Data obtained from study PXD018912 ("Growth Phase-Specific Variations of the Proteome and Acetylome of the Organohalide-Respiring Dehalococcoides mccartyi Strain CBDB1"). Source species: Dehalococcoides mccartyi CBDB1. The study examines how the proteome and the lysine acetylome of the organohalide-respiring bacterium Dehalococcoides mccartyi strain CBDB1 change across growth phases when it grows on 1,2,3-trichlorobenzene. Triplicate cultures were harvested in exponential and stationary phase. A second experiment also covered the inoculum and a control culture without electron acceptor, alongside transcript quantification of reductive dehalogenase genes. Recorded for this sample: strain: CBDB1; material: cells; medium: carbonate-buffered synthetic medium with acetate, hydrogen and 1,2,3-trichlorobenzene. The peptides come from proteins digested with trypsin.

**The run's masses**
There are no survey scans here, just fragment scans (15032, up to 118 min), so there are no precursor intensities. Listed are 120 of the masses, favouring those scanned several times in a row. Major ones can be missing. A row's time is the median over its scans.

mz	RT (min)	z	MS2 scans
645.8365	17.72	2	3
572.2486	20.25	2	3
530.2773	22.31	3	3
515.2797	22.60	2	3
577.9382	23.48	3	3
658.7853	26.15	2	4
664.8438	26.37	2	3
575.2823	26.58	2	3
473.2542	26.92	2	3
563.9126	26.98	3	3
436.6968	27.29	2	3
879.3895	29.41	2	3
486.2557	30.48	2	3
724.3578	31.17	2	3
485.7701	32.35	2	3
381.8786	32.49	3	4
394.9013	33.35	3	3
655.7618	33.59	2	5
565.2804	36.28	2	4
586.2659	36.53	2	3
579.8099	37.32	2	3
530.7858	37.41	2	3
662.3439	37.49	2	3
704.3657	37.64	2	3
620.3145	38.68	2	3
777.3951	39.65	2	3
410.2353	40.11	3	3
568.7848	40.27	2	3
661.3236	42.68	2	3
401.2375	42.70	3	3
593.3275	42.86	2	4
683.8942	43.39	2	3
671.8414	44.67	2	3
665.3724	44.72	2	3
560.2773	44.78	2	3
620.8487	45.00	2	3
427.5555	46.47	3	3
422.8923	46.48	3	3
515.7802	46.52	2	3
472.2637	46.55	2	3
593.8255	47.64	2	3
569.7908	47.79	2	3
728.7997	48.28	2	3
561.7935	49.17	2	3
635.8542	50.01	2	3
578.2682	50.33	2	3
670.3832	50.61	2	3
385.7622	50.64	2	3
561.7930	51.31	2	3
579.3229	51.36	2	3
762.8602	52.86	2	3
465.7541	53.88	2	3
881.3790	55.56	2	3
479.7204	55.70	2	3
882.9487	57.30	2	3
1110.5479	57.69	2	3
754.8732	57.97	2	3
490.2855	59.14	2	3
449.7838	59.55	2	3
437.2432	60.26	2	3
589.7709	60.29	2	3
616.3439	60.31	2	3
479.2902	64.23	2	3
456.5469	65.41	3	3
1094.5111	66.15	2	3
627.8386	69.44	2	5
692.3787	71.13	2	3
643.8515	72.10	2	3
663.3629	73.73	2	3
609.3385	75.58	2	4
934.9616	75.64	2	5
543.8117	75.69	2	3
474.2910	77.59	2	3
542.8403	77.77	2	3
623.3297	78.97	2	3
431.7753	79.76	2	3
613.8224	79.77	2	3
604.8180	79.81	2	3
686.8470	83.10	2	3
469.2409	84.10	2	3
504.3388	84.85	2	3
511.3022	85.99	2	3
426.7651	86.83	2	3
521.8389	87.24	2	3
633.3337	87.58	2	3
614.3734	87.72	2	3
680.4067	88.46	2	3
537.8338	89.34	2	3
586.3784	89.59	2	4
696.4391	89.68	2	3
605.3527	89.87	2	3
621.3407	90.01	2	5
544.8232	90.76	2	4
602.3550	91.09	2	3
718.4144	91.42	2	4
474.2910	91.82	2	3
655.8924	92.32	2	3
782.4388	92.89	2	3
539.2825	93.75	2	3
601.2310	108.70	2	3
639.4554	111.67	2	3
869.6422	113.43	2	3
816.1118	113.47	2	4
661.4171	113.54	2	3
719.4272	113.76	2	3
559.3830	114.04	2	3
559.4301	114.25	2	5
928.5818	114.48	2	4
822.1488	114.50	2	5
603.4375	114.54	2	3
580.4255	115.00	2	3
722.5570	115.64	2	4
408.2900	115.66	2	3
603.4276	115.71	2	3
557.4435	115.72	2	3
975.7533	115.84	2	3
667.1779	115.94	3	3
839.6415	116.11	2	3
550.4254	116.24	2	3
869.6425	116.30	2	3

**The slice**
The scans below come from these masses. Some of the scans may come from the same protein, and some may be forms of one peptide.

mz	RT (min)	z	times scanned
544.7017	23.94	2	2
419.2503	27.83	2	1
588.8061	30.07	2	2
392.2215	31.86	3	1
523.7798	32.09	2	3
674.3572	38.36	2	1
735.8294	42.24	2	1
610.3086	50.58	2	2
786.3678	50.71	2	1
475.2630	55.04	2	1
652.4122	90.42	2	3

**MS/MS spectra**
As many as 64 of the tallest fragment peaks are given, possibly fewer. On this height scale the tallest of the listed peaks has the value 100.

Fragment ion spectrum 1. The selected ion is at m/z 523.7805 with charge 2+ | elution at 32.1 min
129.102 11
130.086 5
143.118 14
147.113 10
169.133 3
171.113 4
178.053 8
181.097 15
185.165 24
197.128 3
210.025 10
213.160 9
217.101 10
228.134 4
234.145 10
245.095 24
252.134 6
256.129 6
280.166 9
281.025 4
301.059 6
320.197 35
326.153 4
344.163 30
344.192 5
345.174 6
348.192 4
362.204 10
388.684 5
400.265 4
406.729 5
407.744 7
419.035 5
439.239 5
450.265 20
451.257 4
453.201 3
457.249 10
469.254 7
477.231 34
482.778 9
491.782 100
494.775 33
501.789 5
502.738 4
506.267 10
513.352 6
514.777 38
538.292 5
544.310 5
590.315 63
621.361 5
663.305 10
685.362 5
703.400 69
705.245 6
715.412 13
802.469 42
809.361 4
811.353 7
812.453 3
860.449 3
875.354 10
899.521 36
Peak identities: 147.113 (y1 +K), 234.145 (y2 +S), 362.204 (y3 +Q), 477.231 (y4 +D), 590.315 (y5 +L), 703.400 (y6 +I), 802.469 (y7 +V), 899.521 (y8 +P), 450.265 (y8++), 245.095 (b2 +M[Oxidation]P), 344.163 (b3 +V), 457.249 (b4 +I), 685.362 (b6 +LD), 129.102 (y1-H2O), 130.086 (y1-NH3), 344.192 (y3-H2O), 345.174 (y3-NH3), 181.097 (b2-CH4SO), 280.166 (b3-CH4SO), 326.153 (b3-H2O), 439.239 (b4-H2O), 621.361 (b6-CH4SO), 217.101 (a2), 491.782 (p-CH4SO++), 514.777 (p-H2O++), 169.133 (int(PV-CO)), 185.165 (int(VI-CO)), 197.128 (int(PV)), 213.160 (int(VI))
ID: M[Oxidation]PVILDQSK
Chance of being right: 99%
Runners-up: none in contention
Protein: [Fe] hydrogenase, HymB subunit (hymB, A0A916KM88)

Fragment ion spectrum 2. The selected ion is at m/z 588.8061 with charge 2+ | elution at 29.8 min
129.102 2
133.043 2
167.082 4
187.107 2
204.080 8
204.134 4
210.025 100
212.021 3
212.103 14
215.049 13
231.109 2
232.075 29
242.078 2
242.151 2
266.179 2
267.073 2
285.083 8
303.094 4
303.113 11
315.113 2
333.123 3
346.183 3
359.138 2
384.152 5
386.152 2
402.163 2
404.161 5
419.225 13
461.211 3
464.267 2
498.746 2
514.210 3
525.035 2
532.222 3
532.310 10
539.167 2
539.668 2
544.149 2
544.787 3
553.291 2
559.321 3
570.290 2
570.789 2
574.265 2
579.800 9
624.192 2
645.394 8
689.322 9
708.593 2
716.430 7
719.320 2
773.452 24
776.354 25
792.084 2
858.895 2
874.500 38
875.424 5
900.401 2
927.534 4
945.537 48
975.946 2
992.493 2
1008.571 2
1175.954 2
Peak identities: 204.134 (y2 +GK), 419.225 (y4 +SQ), 532.310 (y5 +I), 645.394 (y6 +I), 716.430 (y7 +A), 773.452 (y8 +G), 874.500 (y9 +T), 945.537 (y10 +A), 553.291 (y11++ +C[Carbamidomethyl]), 232.075 (b2 +AC[Carbamidomethyl]), 303.113 (b3 +A), 404.161 (b4 +T), 532.222 (b6 +GA), 129.102 (y1-H2O), 187.107 (y2-NH3), 927.534 (y10-H2O), 464.267 (y10-H2O++), 386.152 (b4-H2O), 514.210 (b6-H2O), 204.080 (a2), 579.800 (p-H2O++), 242.151 (int(GAI)), 315.113 (int(C[Carbamidomethyl]AT-H2O)), 333.123 (int(C[Carbamidomethyl]AT)), 133.043 (imm. C(cam))
ID: AC[Carbamidomethyl]ATGAIISQGK
Chance of being right: 99%
Runners-up: none in contention
Protein: [Fe] hydrogenase, HymB subunit (hymB, A0A916KM88)

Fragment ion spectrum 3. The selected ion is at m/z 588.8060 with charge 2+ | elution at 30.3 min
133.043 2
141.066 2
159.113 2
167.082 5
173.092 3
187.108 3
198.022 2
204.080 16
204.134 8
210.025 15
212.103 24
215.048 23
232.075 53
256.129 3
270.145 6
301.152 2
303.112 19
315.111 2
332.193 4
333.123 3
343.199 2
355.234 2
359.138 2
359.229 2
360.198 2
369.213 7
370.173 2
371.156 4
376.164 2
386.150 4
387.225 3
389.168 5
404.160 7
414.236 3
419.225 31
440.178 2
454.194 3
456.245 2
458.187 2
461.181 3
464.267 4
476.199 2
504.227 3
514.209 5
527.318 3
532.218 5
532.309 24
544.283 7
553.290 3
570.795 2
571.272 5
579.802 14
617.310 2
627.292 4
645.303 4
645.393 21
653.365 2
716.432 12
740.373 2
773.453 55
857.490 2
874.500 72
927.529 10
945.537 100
The same precursor as scan 2. Recurring here: that scan's y4, y5, y6, y7, y8, y9, y10 and y11++.
Peak identities: 204.134 (y2 +GK), 332.193 (y3 +Q), 419.225 (y4 +S), 532.309 (y5 +I), 645.393 (y6 +I), 716.432 (y7 +A), 773.453 (y8 +G), 874.500 (y9 +T), 945.537 (y10 +A), 553.290 (y11++ +C[Carbamidomethyl]), 232.075 (b2 +AC[Carbamidomethyl]), 303.112 (b3 +A), 404.160 (b4 +T), 461.181 (b5 +G), 532.218 (b6 +A), 645.303 (b7 +I), 187.108 (y2-NH3), 927.529 (y10-H2O), 464.267 (y10-H2O++), 544.283 (y11-H2O++), 386.150 (b4-H2O), 514.209 (b6-H2O), 627.292 (b7-H2O), 740.373 (b8-H2O), 204.080 (a2), 376.164 (a4), 504.227 (a6), 617.310 (a7), 579.802 (p-H2O++), 173.092 (int(AT)), 301.152 (int(ATGA)), 315.111 (int(C[Carbamidomethyl]AT-H2O)), 333.123 (int(C[Carbamidomethyl]AT)), 343.199 (int(TGAI)), 355.234 (int(GAII)), 133.043 (imm. C(cam))
ID: AC[Carbamidomethyl]ATGAIISQGK
Chance of being right: 99%
Runners-up: none in contention
Protein: [Fe] hydrogenase, HymB subunit (hymB, A0A916KM88)

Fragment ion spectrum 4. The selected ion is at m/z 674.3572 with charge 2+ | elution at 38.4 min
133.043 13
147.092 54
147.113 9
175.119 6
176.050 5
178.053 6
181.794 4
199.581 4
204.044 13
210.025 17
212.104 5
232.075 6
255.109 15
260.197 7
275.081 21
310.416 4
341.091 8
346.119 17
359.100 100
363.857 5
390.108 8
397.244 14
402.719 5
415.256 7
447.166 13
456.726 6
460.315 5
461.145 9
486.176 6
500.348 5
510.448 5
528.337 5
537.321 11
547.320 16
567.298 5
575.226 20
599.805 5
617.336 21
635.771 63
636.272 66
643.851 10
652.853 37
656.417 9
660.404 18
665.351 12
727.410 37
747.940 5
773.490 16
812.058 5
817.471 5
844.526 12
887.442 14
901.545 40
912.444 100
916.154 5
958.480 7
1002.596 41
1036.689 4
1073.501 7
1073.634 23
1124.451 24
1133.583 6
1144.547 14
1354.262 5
Peak identities: 147.113 (y1 +K), 547.320 (y5), 660.404 (y6 +I), 773.490 (y7 +I), 844.526 (y8 +A), 901.545 (y9 +G), 1002.596 (y10 +T), 1073.634 (y11 +A), 537.321 (y11++), 617.336 (y12++ +C[Carbamidomethyl]), 275.081 (b2 +[Carbamyl]-AC[Carbamidomethyl]), 346.119 (b3 +A), 447.166 (b4 +T), 575.226 (b6 +GA), 1073.501 (b11), 486.176 (b5-H2O), 665.351 (p-H2O++), 133.043 (imm. C(cam))
ID: [Carbamyl]-AC[Carbamidomethyl]ATGAIISQGKK
Chance of being right: 90%
Runners-up: none in contention
Protein: [Fe] hydrogenase, HymB subunit (hymB, A0A916KM88)

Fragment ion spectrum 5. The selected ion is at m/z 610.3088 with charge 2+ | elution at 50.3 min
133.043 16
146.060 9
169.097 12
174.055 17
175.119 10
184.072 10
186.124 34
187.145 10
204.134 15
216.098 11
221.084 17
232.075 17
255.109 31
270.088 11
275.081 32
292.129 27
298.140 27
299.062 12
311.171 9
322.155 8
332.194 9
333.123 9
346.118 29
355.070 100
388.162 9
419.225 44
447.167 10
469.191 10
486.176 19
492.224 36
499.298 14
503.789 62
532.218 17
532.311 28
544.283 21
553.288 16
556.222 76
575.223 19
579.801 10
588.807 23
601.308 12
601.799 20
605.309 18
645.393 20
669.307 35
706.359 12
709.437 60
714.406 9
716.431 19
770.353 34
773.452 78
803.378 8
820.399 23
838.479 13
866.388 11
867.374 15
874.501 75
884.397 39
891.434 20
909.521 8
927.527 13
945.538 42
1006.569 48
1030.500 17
Relative to scan 2, the neutral mass is about 43.01 Da heavier. Recurring here: that scan's y4, y5, y6, y7, y8, y9, y10 and y11++. Shifted by that mass: that scan's b2 to 275.081, b3 to 346.118, b4 to 447.167, b6 to 575.223.
Peak identities: 204.134 (y2 +GK), 332.194 (y3 +Q), 419.225 (y4 +S), 532.311 (y5 +I), 645.393 (y6 +I), 716.431 (y7 +A), 773.452 (y8 +G), 874.501 (y9 +T), 945.538 (y10 +A), 553.288 (y11++ +C[Carbamidomethyl]), 275.081 (b2 +[Carbamyl]-AC[Carbamidomethyl]), 346.118 (b3 +A), 447.167 (b4 +T), 575.223 (b6 +GA), 186.124 (y2-H2O), 927.527 (y10-H2O), 544.283 (y11-H2O++), 486.176 (b5-H2O), 601.308 (p-H2O++), 601.799 (p-NH3++), 333.123 (int(C[Carbamidomethyl]AT)), 133.043 (imm. C(cam))
ID: [Carbamyl]-AC[Carbamidomethyl]ATGAIISQGK
Chance of being right: 90%
Runners-up: none in contention
Protein: [Fe] hydrogenase, HymB subunit (hymB, A0A916KM88)

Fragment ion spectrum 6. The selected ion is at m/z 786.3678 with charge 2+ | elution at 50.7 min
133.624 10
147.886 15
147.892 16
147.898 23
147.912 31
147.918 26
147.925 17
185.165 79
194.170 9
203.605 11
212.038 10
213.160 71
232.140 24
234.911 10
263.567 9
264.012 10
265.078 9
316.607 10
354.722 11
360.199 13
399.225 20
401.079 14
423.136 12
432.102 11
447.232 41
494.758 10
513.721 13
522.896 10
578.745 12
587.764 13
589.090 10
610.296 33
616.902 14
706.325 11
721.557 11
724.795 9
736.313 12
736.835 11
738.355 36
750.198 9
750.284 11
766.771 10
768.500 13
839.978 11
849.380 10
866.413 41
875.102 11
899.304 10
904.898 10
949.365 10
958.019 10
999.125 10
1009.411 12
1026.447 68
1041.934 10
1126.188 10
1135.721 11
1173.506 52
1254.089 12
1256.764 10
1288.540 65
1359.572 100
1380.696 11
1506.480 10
Peak identities: 232.140 (y2 +GR), 360.199 (y3 +Q), 447.232 (y4 +S), 610.296 (y5 +Y), 738.355 (y6 +Q), 866.413 (y7 +Q), 1026.447 (y8 +C[Carbamidomethyl]), 513.721 (y8++), 1173.506 (y9 +F), 1288.540 (y10 +D), 1359.572 (y11 +A), 736.835 (y12++ +I), 213.160 (b2 +VI), 399.225 (b4 +AD), 706.325 (b6 +FC[Carbamidomethyl]), 849.380 (y7-NH3), 1009.411 (y8-NH3), 578.745 (y9-NH3++), 185.165 (a2), 423.136 (int(DFC[Carbamidomethyl]))
ID: VIADFC[Carbamidomethyl]QQYSQGR
Chance of being right: 99%
Runners-up: none in contention
Protein: tRNA-specific 2-thiouridylase MnmA (mnmA, Q3ZXD7)

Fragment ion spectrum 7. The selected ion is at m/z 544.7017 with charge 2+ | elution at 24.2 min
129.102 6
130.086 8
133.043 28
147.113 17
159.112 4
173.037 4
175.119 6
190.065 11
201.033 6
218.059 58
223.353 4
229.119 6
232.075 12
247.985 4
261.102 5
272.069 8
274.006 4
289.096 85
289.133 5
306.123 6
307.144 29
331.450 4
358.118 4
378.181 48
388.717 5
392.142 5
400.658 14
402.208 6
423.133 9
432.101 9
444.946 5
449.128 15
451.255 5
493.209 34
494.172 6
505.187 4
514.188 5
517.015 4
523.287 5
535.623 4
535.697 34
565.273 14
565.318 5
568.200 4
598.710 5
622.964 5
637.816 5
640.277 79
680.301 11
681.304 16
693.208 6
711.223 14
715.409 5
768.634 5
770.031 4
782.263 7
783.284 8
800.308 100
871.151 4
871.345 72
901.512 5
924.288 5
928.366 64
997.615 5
Peak identities: 147.113 (y1 +K), 307.144 (y2 +C[Carbamidomethyl]), 378.181 (y3 +A), 493.209 (y4 +D), 640.277 (y5 +F), 800.308 (y6 +C[Carbamidomethyl]), 400.658 (y6++), 871.345 (y7 +A), 928.366 (y8 +G), 218.059 (b2 +C[Carbamidomethyl]G), 289.096 (b3 +A), 449.128 (b4 +C[Carbamidomethyl]), 711.223 (b6 +FD), 782.263 (b7 +A), 129.102 (y1-H2O), 130.086 (y1-NH3), 289.133 (y2-H2O), 783.284 (y6-NH3), 392.142 (y6-NH3++), 693.208 (b6-H2O), 924.288 (b8-H2O), 133.043 (a1), 190.065 (a2), 261.102 (a3), 535.697 (p-H2O++), 232.075 (int(AC[Carbamidomethyl])), 423.133 (int(C[Carbamidomethyl]FD)), 494.172 (int(AC[Carbamidomethyl]FD))
ID: C[Carbamidomethyl]GAC[Carbamidomethyl]FDAC[Carbamidomethyl]K
Chance of being right: 99%
Runners-up: none in contention
Protein: [Fe] hydrogenase, HymB subunit (hymB, A0A916KM88)

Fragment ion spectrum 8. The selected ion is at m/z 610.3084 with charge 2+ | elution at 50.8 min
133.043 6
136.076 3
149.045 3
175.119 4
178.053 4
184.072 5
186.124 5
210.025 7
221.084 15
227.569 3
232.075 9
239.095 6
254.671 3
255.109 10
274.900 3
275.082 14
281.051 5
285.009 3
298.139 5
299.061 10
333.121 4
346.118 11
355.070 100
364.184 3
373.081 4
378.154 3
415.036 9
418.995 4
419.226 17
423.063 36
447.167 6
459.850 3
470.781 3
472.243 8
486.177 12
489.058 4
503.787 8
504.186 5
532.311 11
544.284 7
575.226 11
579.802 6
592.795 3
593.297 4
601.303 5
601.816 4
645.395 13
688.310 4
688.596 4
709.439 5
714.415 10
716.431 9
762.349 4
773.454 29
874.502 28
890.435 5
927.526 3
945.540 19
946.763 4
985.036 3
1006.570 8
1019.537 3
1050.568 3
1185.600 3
Same precursor as scan 5. The peaks in common include scan 5's b6, y4, y5, y6, y7, y8, y9 and y10.
Peak identities: 419.226 (y4), 532.311 (y5 +I), 645.395 (y6 +I), 716.431 (y7 +A), 773.454 (y8 +G), 874.502 (y9 +T), 945.540 (y10 +A), 275.082 (b2 +[Carbamyl]-AC[Carbamidomethyl]), 346.118 (b3 +A), 447.167 (b4 +T), 504.186 (b5 +G), 575.226 (b6 +A), 688.310 (b7 +I), 186.124 (y2-H2O), 927.526 (y10-H2O), 544.284 (y11-H2O++), 486.177 (b5-H2O), 601.303 (p-H2O++), 333.121 (int(C[Carbamidomethyl]AT)), 133.043 (imm. C(cam))
ID: [Carbamyl]-AC[Carbamidomethyl]ATGAIISQGK
Chance of being right: 90%
Runners-up: none in contention
Protein: [Fe] hydrogenase, HymB subunit (hymB, A0A916KM88)

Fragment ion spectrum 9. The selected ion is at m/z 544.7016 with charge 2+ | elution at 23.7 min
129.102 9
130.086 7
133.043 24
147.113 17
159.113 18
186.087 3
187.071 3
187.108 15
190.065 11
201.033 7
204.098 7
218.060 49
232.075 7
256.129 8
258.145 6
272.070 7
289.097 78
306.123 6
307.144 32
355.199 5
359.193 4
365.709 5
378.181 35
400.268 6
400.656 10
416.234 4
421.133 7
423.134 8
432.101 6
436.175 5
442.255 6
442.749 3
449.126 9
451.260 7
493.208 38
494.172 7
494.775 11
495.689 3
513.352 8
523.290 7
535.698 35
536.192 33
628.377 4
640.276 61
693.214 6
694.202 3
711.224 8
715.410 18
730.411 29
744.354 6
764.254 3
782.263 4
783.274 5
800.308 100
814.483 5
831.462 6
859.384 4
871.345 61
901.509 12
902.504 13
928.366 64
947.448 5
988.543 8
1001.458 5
Same precursor as scan 7. The peaks in common include that scan's y2, y3, y4, y5, y6, y6++, y7 and y8.
Peak identities: 147.113 (y1 +K), 307.144 (y2 +C[Carbamidomethyl]), 378.181 (y3 +A), 493.208 (y4 +D), 640.276 (y5 +F), 800.308 (y6 +C[Carbamidomethyl]), 400.656 (y6++), 871.345 (y7 +A), 436.175 (y7++), 928.366 (y8 +G), 218.060 (b2 +C[Carbamidomethyl]G), 289.097 (b3 +A), 449.126 (b4 +C[Carbamidomethyl]), 711.224 (b6 +FD), 782.263 (b7 +A), 129.102 (y1-H2O), 130.086 (y1-NH3), 783.274 (y6-NH3), 693.214 (b6-H2O), 764.254 (b7-H2O), 133.043 (a1), 190.065 (a2), 421.133 (a4), 535.698 (p-H2O++), 536.192 (p-NH3++), 187.071 (int(DA)), 232.075 (int(AC[Carbamidomethyl])), 423.134 (int(C[Carbamidomethyl]FD)), 494.172 (int(AC[Carbamidomethyl]FD))
ID: C[Carbamidomethyl]GAC[Carbamidomethyl]FDAC[Carbamidomethyl]K
Chance of being right: 99%
Runners-up: none in contention
Protein: [Fe] hydrogenase, HymB subunit (hymB, A0A916KM88)

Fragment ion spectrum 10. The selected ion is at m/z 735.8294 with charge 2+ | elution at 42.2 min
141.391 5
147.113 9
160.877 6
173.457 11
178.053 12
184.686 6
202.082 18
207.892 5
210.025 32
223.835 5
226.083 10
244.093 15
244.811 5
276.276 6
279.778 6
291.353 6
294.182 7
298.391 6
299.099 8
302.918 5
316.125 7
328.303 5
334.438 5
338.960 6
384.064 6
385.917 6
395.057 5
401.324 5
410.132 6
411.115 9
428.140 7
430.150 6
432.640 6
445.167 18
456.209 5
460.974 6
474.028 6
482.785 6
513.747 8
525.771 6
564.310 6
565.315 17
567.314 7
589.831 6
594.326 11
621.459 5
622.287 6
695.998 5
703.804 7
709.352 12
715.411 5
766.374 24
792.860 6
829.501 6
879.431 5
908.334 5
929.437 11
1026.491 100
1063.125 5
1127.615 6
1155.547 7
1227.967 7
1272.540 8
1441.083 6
Peak identities: 147.113 (y1 +K), 594.326 (y5), 709.352 (y6 +N[Deamidated]), 766.374 (y7 +G), 929.437 (y8 +Y), 1026.491 (y9 +P), 513.747 (y9++), 202.082 (b2 +SN), 316.125 (b3 +N), 445.167 (b4 +E), 299.099 (b3-NH3), 428.140 (b4-NH3)
ID: SNNEPYGN[Deamidated]GYNLK
Chance of being right: 98%
Runners-up: none in contention
Protein: tRNA-specific 2-thiouridylase MnmA (mnmA, Q3ZXD7)

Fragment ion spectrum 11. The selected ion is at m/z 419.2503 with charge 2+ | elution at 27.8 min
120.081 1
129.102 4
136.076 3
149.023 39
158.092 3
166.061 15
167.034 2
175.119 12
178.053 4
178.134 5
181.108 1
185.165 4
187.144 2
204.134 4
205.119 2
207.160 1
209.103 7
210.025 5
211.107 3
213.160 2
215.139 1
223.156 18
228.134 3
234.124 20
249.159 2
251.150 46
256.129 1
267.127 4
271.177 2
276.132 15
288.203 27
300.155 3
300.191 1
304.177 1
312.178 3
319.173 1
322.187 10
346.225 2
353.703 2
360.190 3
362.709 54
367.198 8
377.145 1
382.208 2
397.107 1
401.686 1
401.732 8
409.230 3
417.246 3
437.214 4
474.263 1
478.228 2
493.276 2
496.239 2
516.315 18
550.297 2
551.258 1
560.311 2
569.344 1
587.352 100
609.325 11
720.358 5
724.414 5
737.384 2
Peak identities: 175.119 (y1 +R), 288.203 (y2 +I), 417.246 (y3 +E), 516.315 (y4 +V), 587.352 (y5 +A), 724.414 (y6 +H), 362.709 (y6++), 251.150 (b2 +LH), 322.187 (b3 +A), 550.297 (b5 +VE), 158.092 (y1-NH3), 271.177 (y2-NH3), 569.344 (y5-H2O), 353.703 (y6-H2O++), 304.177 (b3-H2O), 223.156 (a2), 181.108 (int(HA-CO)), 209.103 (int(HA)), 300.155 (int(AVE)), 437.214 (int(HAVE))
ID: LHAVEIR
Chance of being right: 99%
Runners-up: none in contention
Protein: [Fe] hydrogenase, HymB subunit (hymB, A0A916KM88)

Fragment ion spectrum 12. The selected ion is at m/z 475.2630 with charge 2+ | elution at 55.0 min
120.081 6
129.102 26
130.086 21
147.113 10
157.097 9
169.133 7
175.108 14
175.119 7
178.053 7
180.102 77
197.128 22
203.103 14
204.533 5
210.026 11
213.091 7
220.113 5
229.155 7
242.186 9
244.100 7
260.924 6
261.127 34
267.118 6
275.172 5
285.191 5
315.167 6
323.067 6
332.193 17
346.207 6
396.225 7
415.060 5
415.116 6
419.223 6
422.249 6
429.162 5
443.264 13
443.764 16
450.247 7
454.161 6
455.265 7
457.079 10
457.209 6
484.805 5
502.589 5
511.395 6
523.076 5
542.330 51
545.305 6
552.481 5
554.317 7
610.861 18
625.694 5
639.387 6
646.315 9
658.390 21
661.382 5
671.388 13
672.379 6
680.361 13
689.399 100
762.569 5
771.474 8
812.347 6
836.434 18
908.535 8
Peak identities: 147.113 (y1 +K), 275.172 (y2 +Q), 332.193 (y3 +G), 542.330 (y5 +PL), 689.399 (y6 +F), 836.434 (y7 +M[Oxidation]), 261.127 (b2 +LM[Oxidation]), 129.102 (y1-H2O), 130.086 (y1-NH3), 315.167 (y3-NH3), 197.128 (b2-CH4SO), 443.264 (p-CH4SO++), 396.225 (int(PLGQ)), 120.081 (imm. F)
ID: LM[Oxidation]FPLGQK
Chance of being right: 99%
Runners-up: none in contention
Protein: tRNA-specific 2-thiouridylase MnmA (mnmA, Q3ZXD7)

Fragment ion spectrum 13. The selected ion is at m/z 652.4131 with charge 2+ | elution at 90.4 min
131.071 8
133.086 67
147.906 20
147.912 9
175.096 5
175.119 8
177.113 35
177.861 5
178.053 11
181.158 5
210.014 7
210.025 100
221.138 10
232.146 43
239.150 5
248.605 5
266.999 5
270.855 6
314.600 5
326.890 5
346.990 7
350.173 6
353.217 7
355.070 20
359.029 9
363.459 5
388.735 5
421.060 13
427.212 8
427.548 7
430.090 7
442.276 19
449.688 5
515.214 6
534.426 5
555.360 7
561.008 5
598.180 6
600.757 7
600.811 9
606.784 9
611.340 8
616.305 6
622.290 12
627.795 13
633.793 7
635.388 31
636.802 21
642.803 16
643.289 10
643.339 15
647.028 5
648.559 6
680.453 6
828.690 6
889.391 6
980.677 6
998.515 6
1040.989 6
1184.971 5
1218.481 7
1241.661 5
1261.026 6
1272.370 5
Peak identities: none
ID: not identified

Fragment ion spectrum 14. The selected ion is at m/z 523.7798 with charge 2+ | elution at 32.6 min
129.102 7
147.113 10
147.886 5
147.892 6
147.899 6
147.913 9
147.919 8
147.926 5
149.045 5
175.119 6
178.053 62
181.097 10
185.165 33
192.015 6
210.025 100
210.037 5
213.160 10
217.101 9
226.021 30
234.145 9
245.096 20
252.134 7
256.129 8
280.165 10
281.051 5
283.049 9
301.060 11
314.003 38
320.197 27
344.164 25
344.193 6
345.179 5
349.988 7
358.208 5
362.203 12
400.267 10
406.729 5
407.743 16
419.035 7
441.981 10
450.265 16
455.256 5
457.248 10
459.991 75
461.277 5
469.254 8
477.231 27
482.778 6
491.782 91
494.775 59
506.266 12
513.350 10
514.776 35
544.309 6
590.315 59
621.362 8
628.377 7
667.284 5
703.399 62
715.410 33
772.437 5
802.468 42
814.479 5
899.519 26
The same precursor as scan 1. The peaks in common include that scan's y2, y3, y4, y5, y6, y7, y8 and y8++.
Peak identities: 147.113 (y1 +K), 234.145 (y2 +S), 362.203 (y3 +Q), 477.231 (y4 +D), 590.315 (y5 +L), 703.399 (y6 +I), 802.468 (y7 +V), 899.519 (y8 +P), 450.265 (y8++), 245.096 (b2 +M[Oxidation]P), 344.164 (b3 +V), 457.248 (b4 +I), 129.102 (y1-H2O), 344.193 (y3-H2O), 345.179 (y3-NH3), 181.097 (b2-CH4SO), 280.165 (b3-CH4SO), 621.362 (b6-CH4SO), 217.101 (a2), 491.782 (p-CH4SO++), 514.776 (p-H2O++)
ID: M[Oxidation]PVILDQSK
Chance of being right: 99%
Runners-up: none in contention
Protein: [Fe] hydrogenase, HymB subunit (hymB, A0A916KM88)

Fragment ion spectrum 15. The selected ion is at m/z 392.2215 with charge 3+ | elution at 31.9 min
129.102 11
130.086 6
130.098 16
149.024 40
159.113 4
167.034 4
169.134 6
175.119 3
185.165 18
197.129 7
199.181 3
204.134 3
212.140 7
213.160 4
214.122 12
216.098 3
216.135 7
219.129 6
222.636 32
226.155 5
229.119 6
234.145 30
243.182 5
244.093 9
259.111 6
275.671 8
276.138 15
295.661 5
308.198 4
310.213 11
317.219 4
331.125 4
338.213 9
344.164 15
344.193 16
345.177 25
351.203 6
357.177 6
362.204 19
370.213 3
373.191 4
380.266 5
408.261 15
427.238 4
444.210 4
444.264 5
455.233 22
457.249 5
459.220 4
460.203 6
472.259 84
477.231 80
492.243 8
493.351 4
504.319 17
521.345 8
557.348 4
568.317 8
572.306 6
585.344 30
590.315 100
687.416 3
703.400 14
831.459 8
Compared with scan 1, the neutral mass is about 128.10 Da heavier. The peaks in common include that scan's y2, y3, y4, y5 and y6. Moved by the same mass: scan 1's b2 to 373.191 (b3 here), b3 to 472.259 (b4 here), b4 to 585.344 (b5 here).
Peak identities: 234.145 (y2 +SK), 362.204 (y3 +Q), 477.231 (y4 +D), 590.315 (y5 +L), 295.661 (y5++), 703.400 (y6 +I), 276.138 (b2 +KM[Oxidation]), 373.191 (b3 +P), 472.259 (b4 +V), 585.344 (b5 +I), 129.102 (y1-H2O), 130.086 (y1-NH3), 216.135 (y2-H2O), 344.193 (y3-H2O), 345.177 (y3-NH3), 459.220 (y4-H2O), 460.203 (y4-NH3), 572.306 (y5-H2O), 212.140 (b2-CH4SO), 259.111 (b2-NH3), 408.261 (b4-CH4SO), 455.233 (b4-NH3), 521.345 (b5-CH4SO), 568.317 (b5-NH3), 444.264 (a4), 557.348 (a5), 169.134 (int(PV-CO)), 185.165 (int(VI-CO)), 197.129 (int(PV)), 213.160 (int(VI)), 216.098 (int(QS)), 229.119 (int(LD)), 244.093 (int(DQ)), 310.213 (int(PVI)), 331.125 (int(DQS)), 344.164 (int(M[Oxidation]PV)), 357.177 (int(LDQ)), 444.210 (int(LDQS)), 457.249 (int(M[Oxidation]PVI))
ID: KM[Oxidation]PVILDQSK
Chance of being right: 99%
Runners-up: none in contention
Protein: [Fe] hydrogenase, HymB subunit (hymB, A0A916KM88)

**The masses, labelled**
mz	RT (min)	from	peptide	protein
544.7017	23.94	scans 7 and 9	C[Carbamidomethyl]GAC[Carbamidomethyl]FDAC[Carbamidomethyl]K	hymB
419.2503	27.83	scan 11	LHAVEIR	hymB
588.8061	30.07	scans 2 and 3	AC[Carbamidomethyl]ATGAIISQGK	hymB
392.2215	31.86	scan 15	KM[Oxidation]PVILDQSK	hymB
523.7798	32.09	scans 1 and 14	M[Oxidation]PVILDQSK	hymB
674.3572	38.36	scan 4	[Carbamyl]-AC[Carbamidomethyl]ATGAIISQGKK	hymB
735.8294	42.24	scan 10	SNNEPYGN[Deamidated]GYNLK	mnmA
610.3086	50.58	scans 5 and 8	[Carbamyl]-AC[Carbamidomethyl]ATGAIISQGK	hymB
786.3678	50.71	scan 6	VIADFC[Carbamidomethyl]QQYSQGR	mnmA
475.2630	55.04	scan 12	LM[Oxidation]FPLGQK	mnmA
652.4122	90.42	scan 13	unassigned	-

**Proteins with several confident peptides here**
- Scans 1, 2, 3, 4, 5, 7, 8, 9, 11, 14 and 15: 6 peptides of [Fe] hydrogenase, HymB subunit (hymB, A0A916KM88). These scans cover residues 583-604 and 608-623 of its 623 residues.
- Scans 6, 10 and 12: 3 peptides of tRNA-specific 2-thiouridylase MnmA (mnmA, Q3ZXD7). These scans cover residues 41-53, 82-94 and 165-172 of its 357 residues.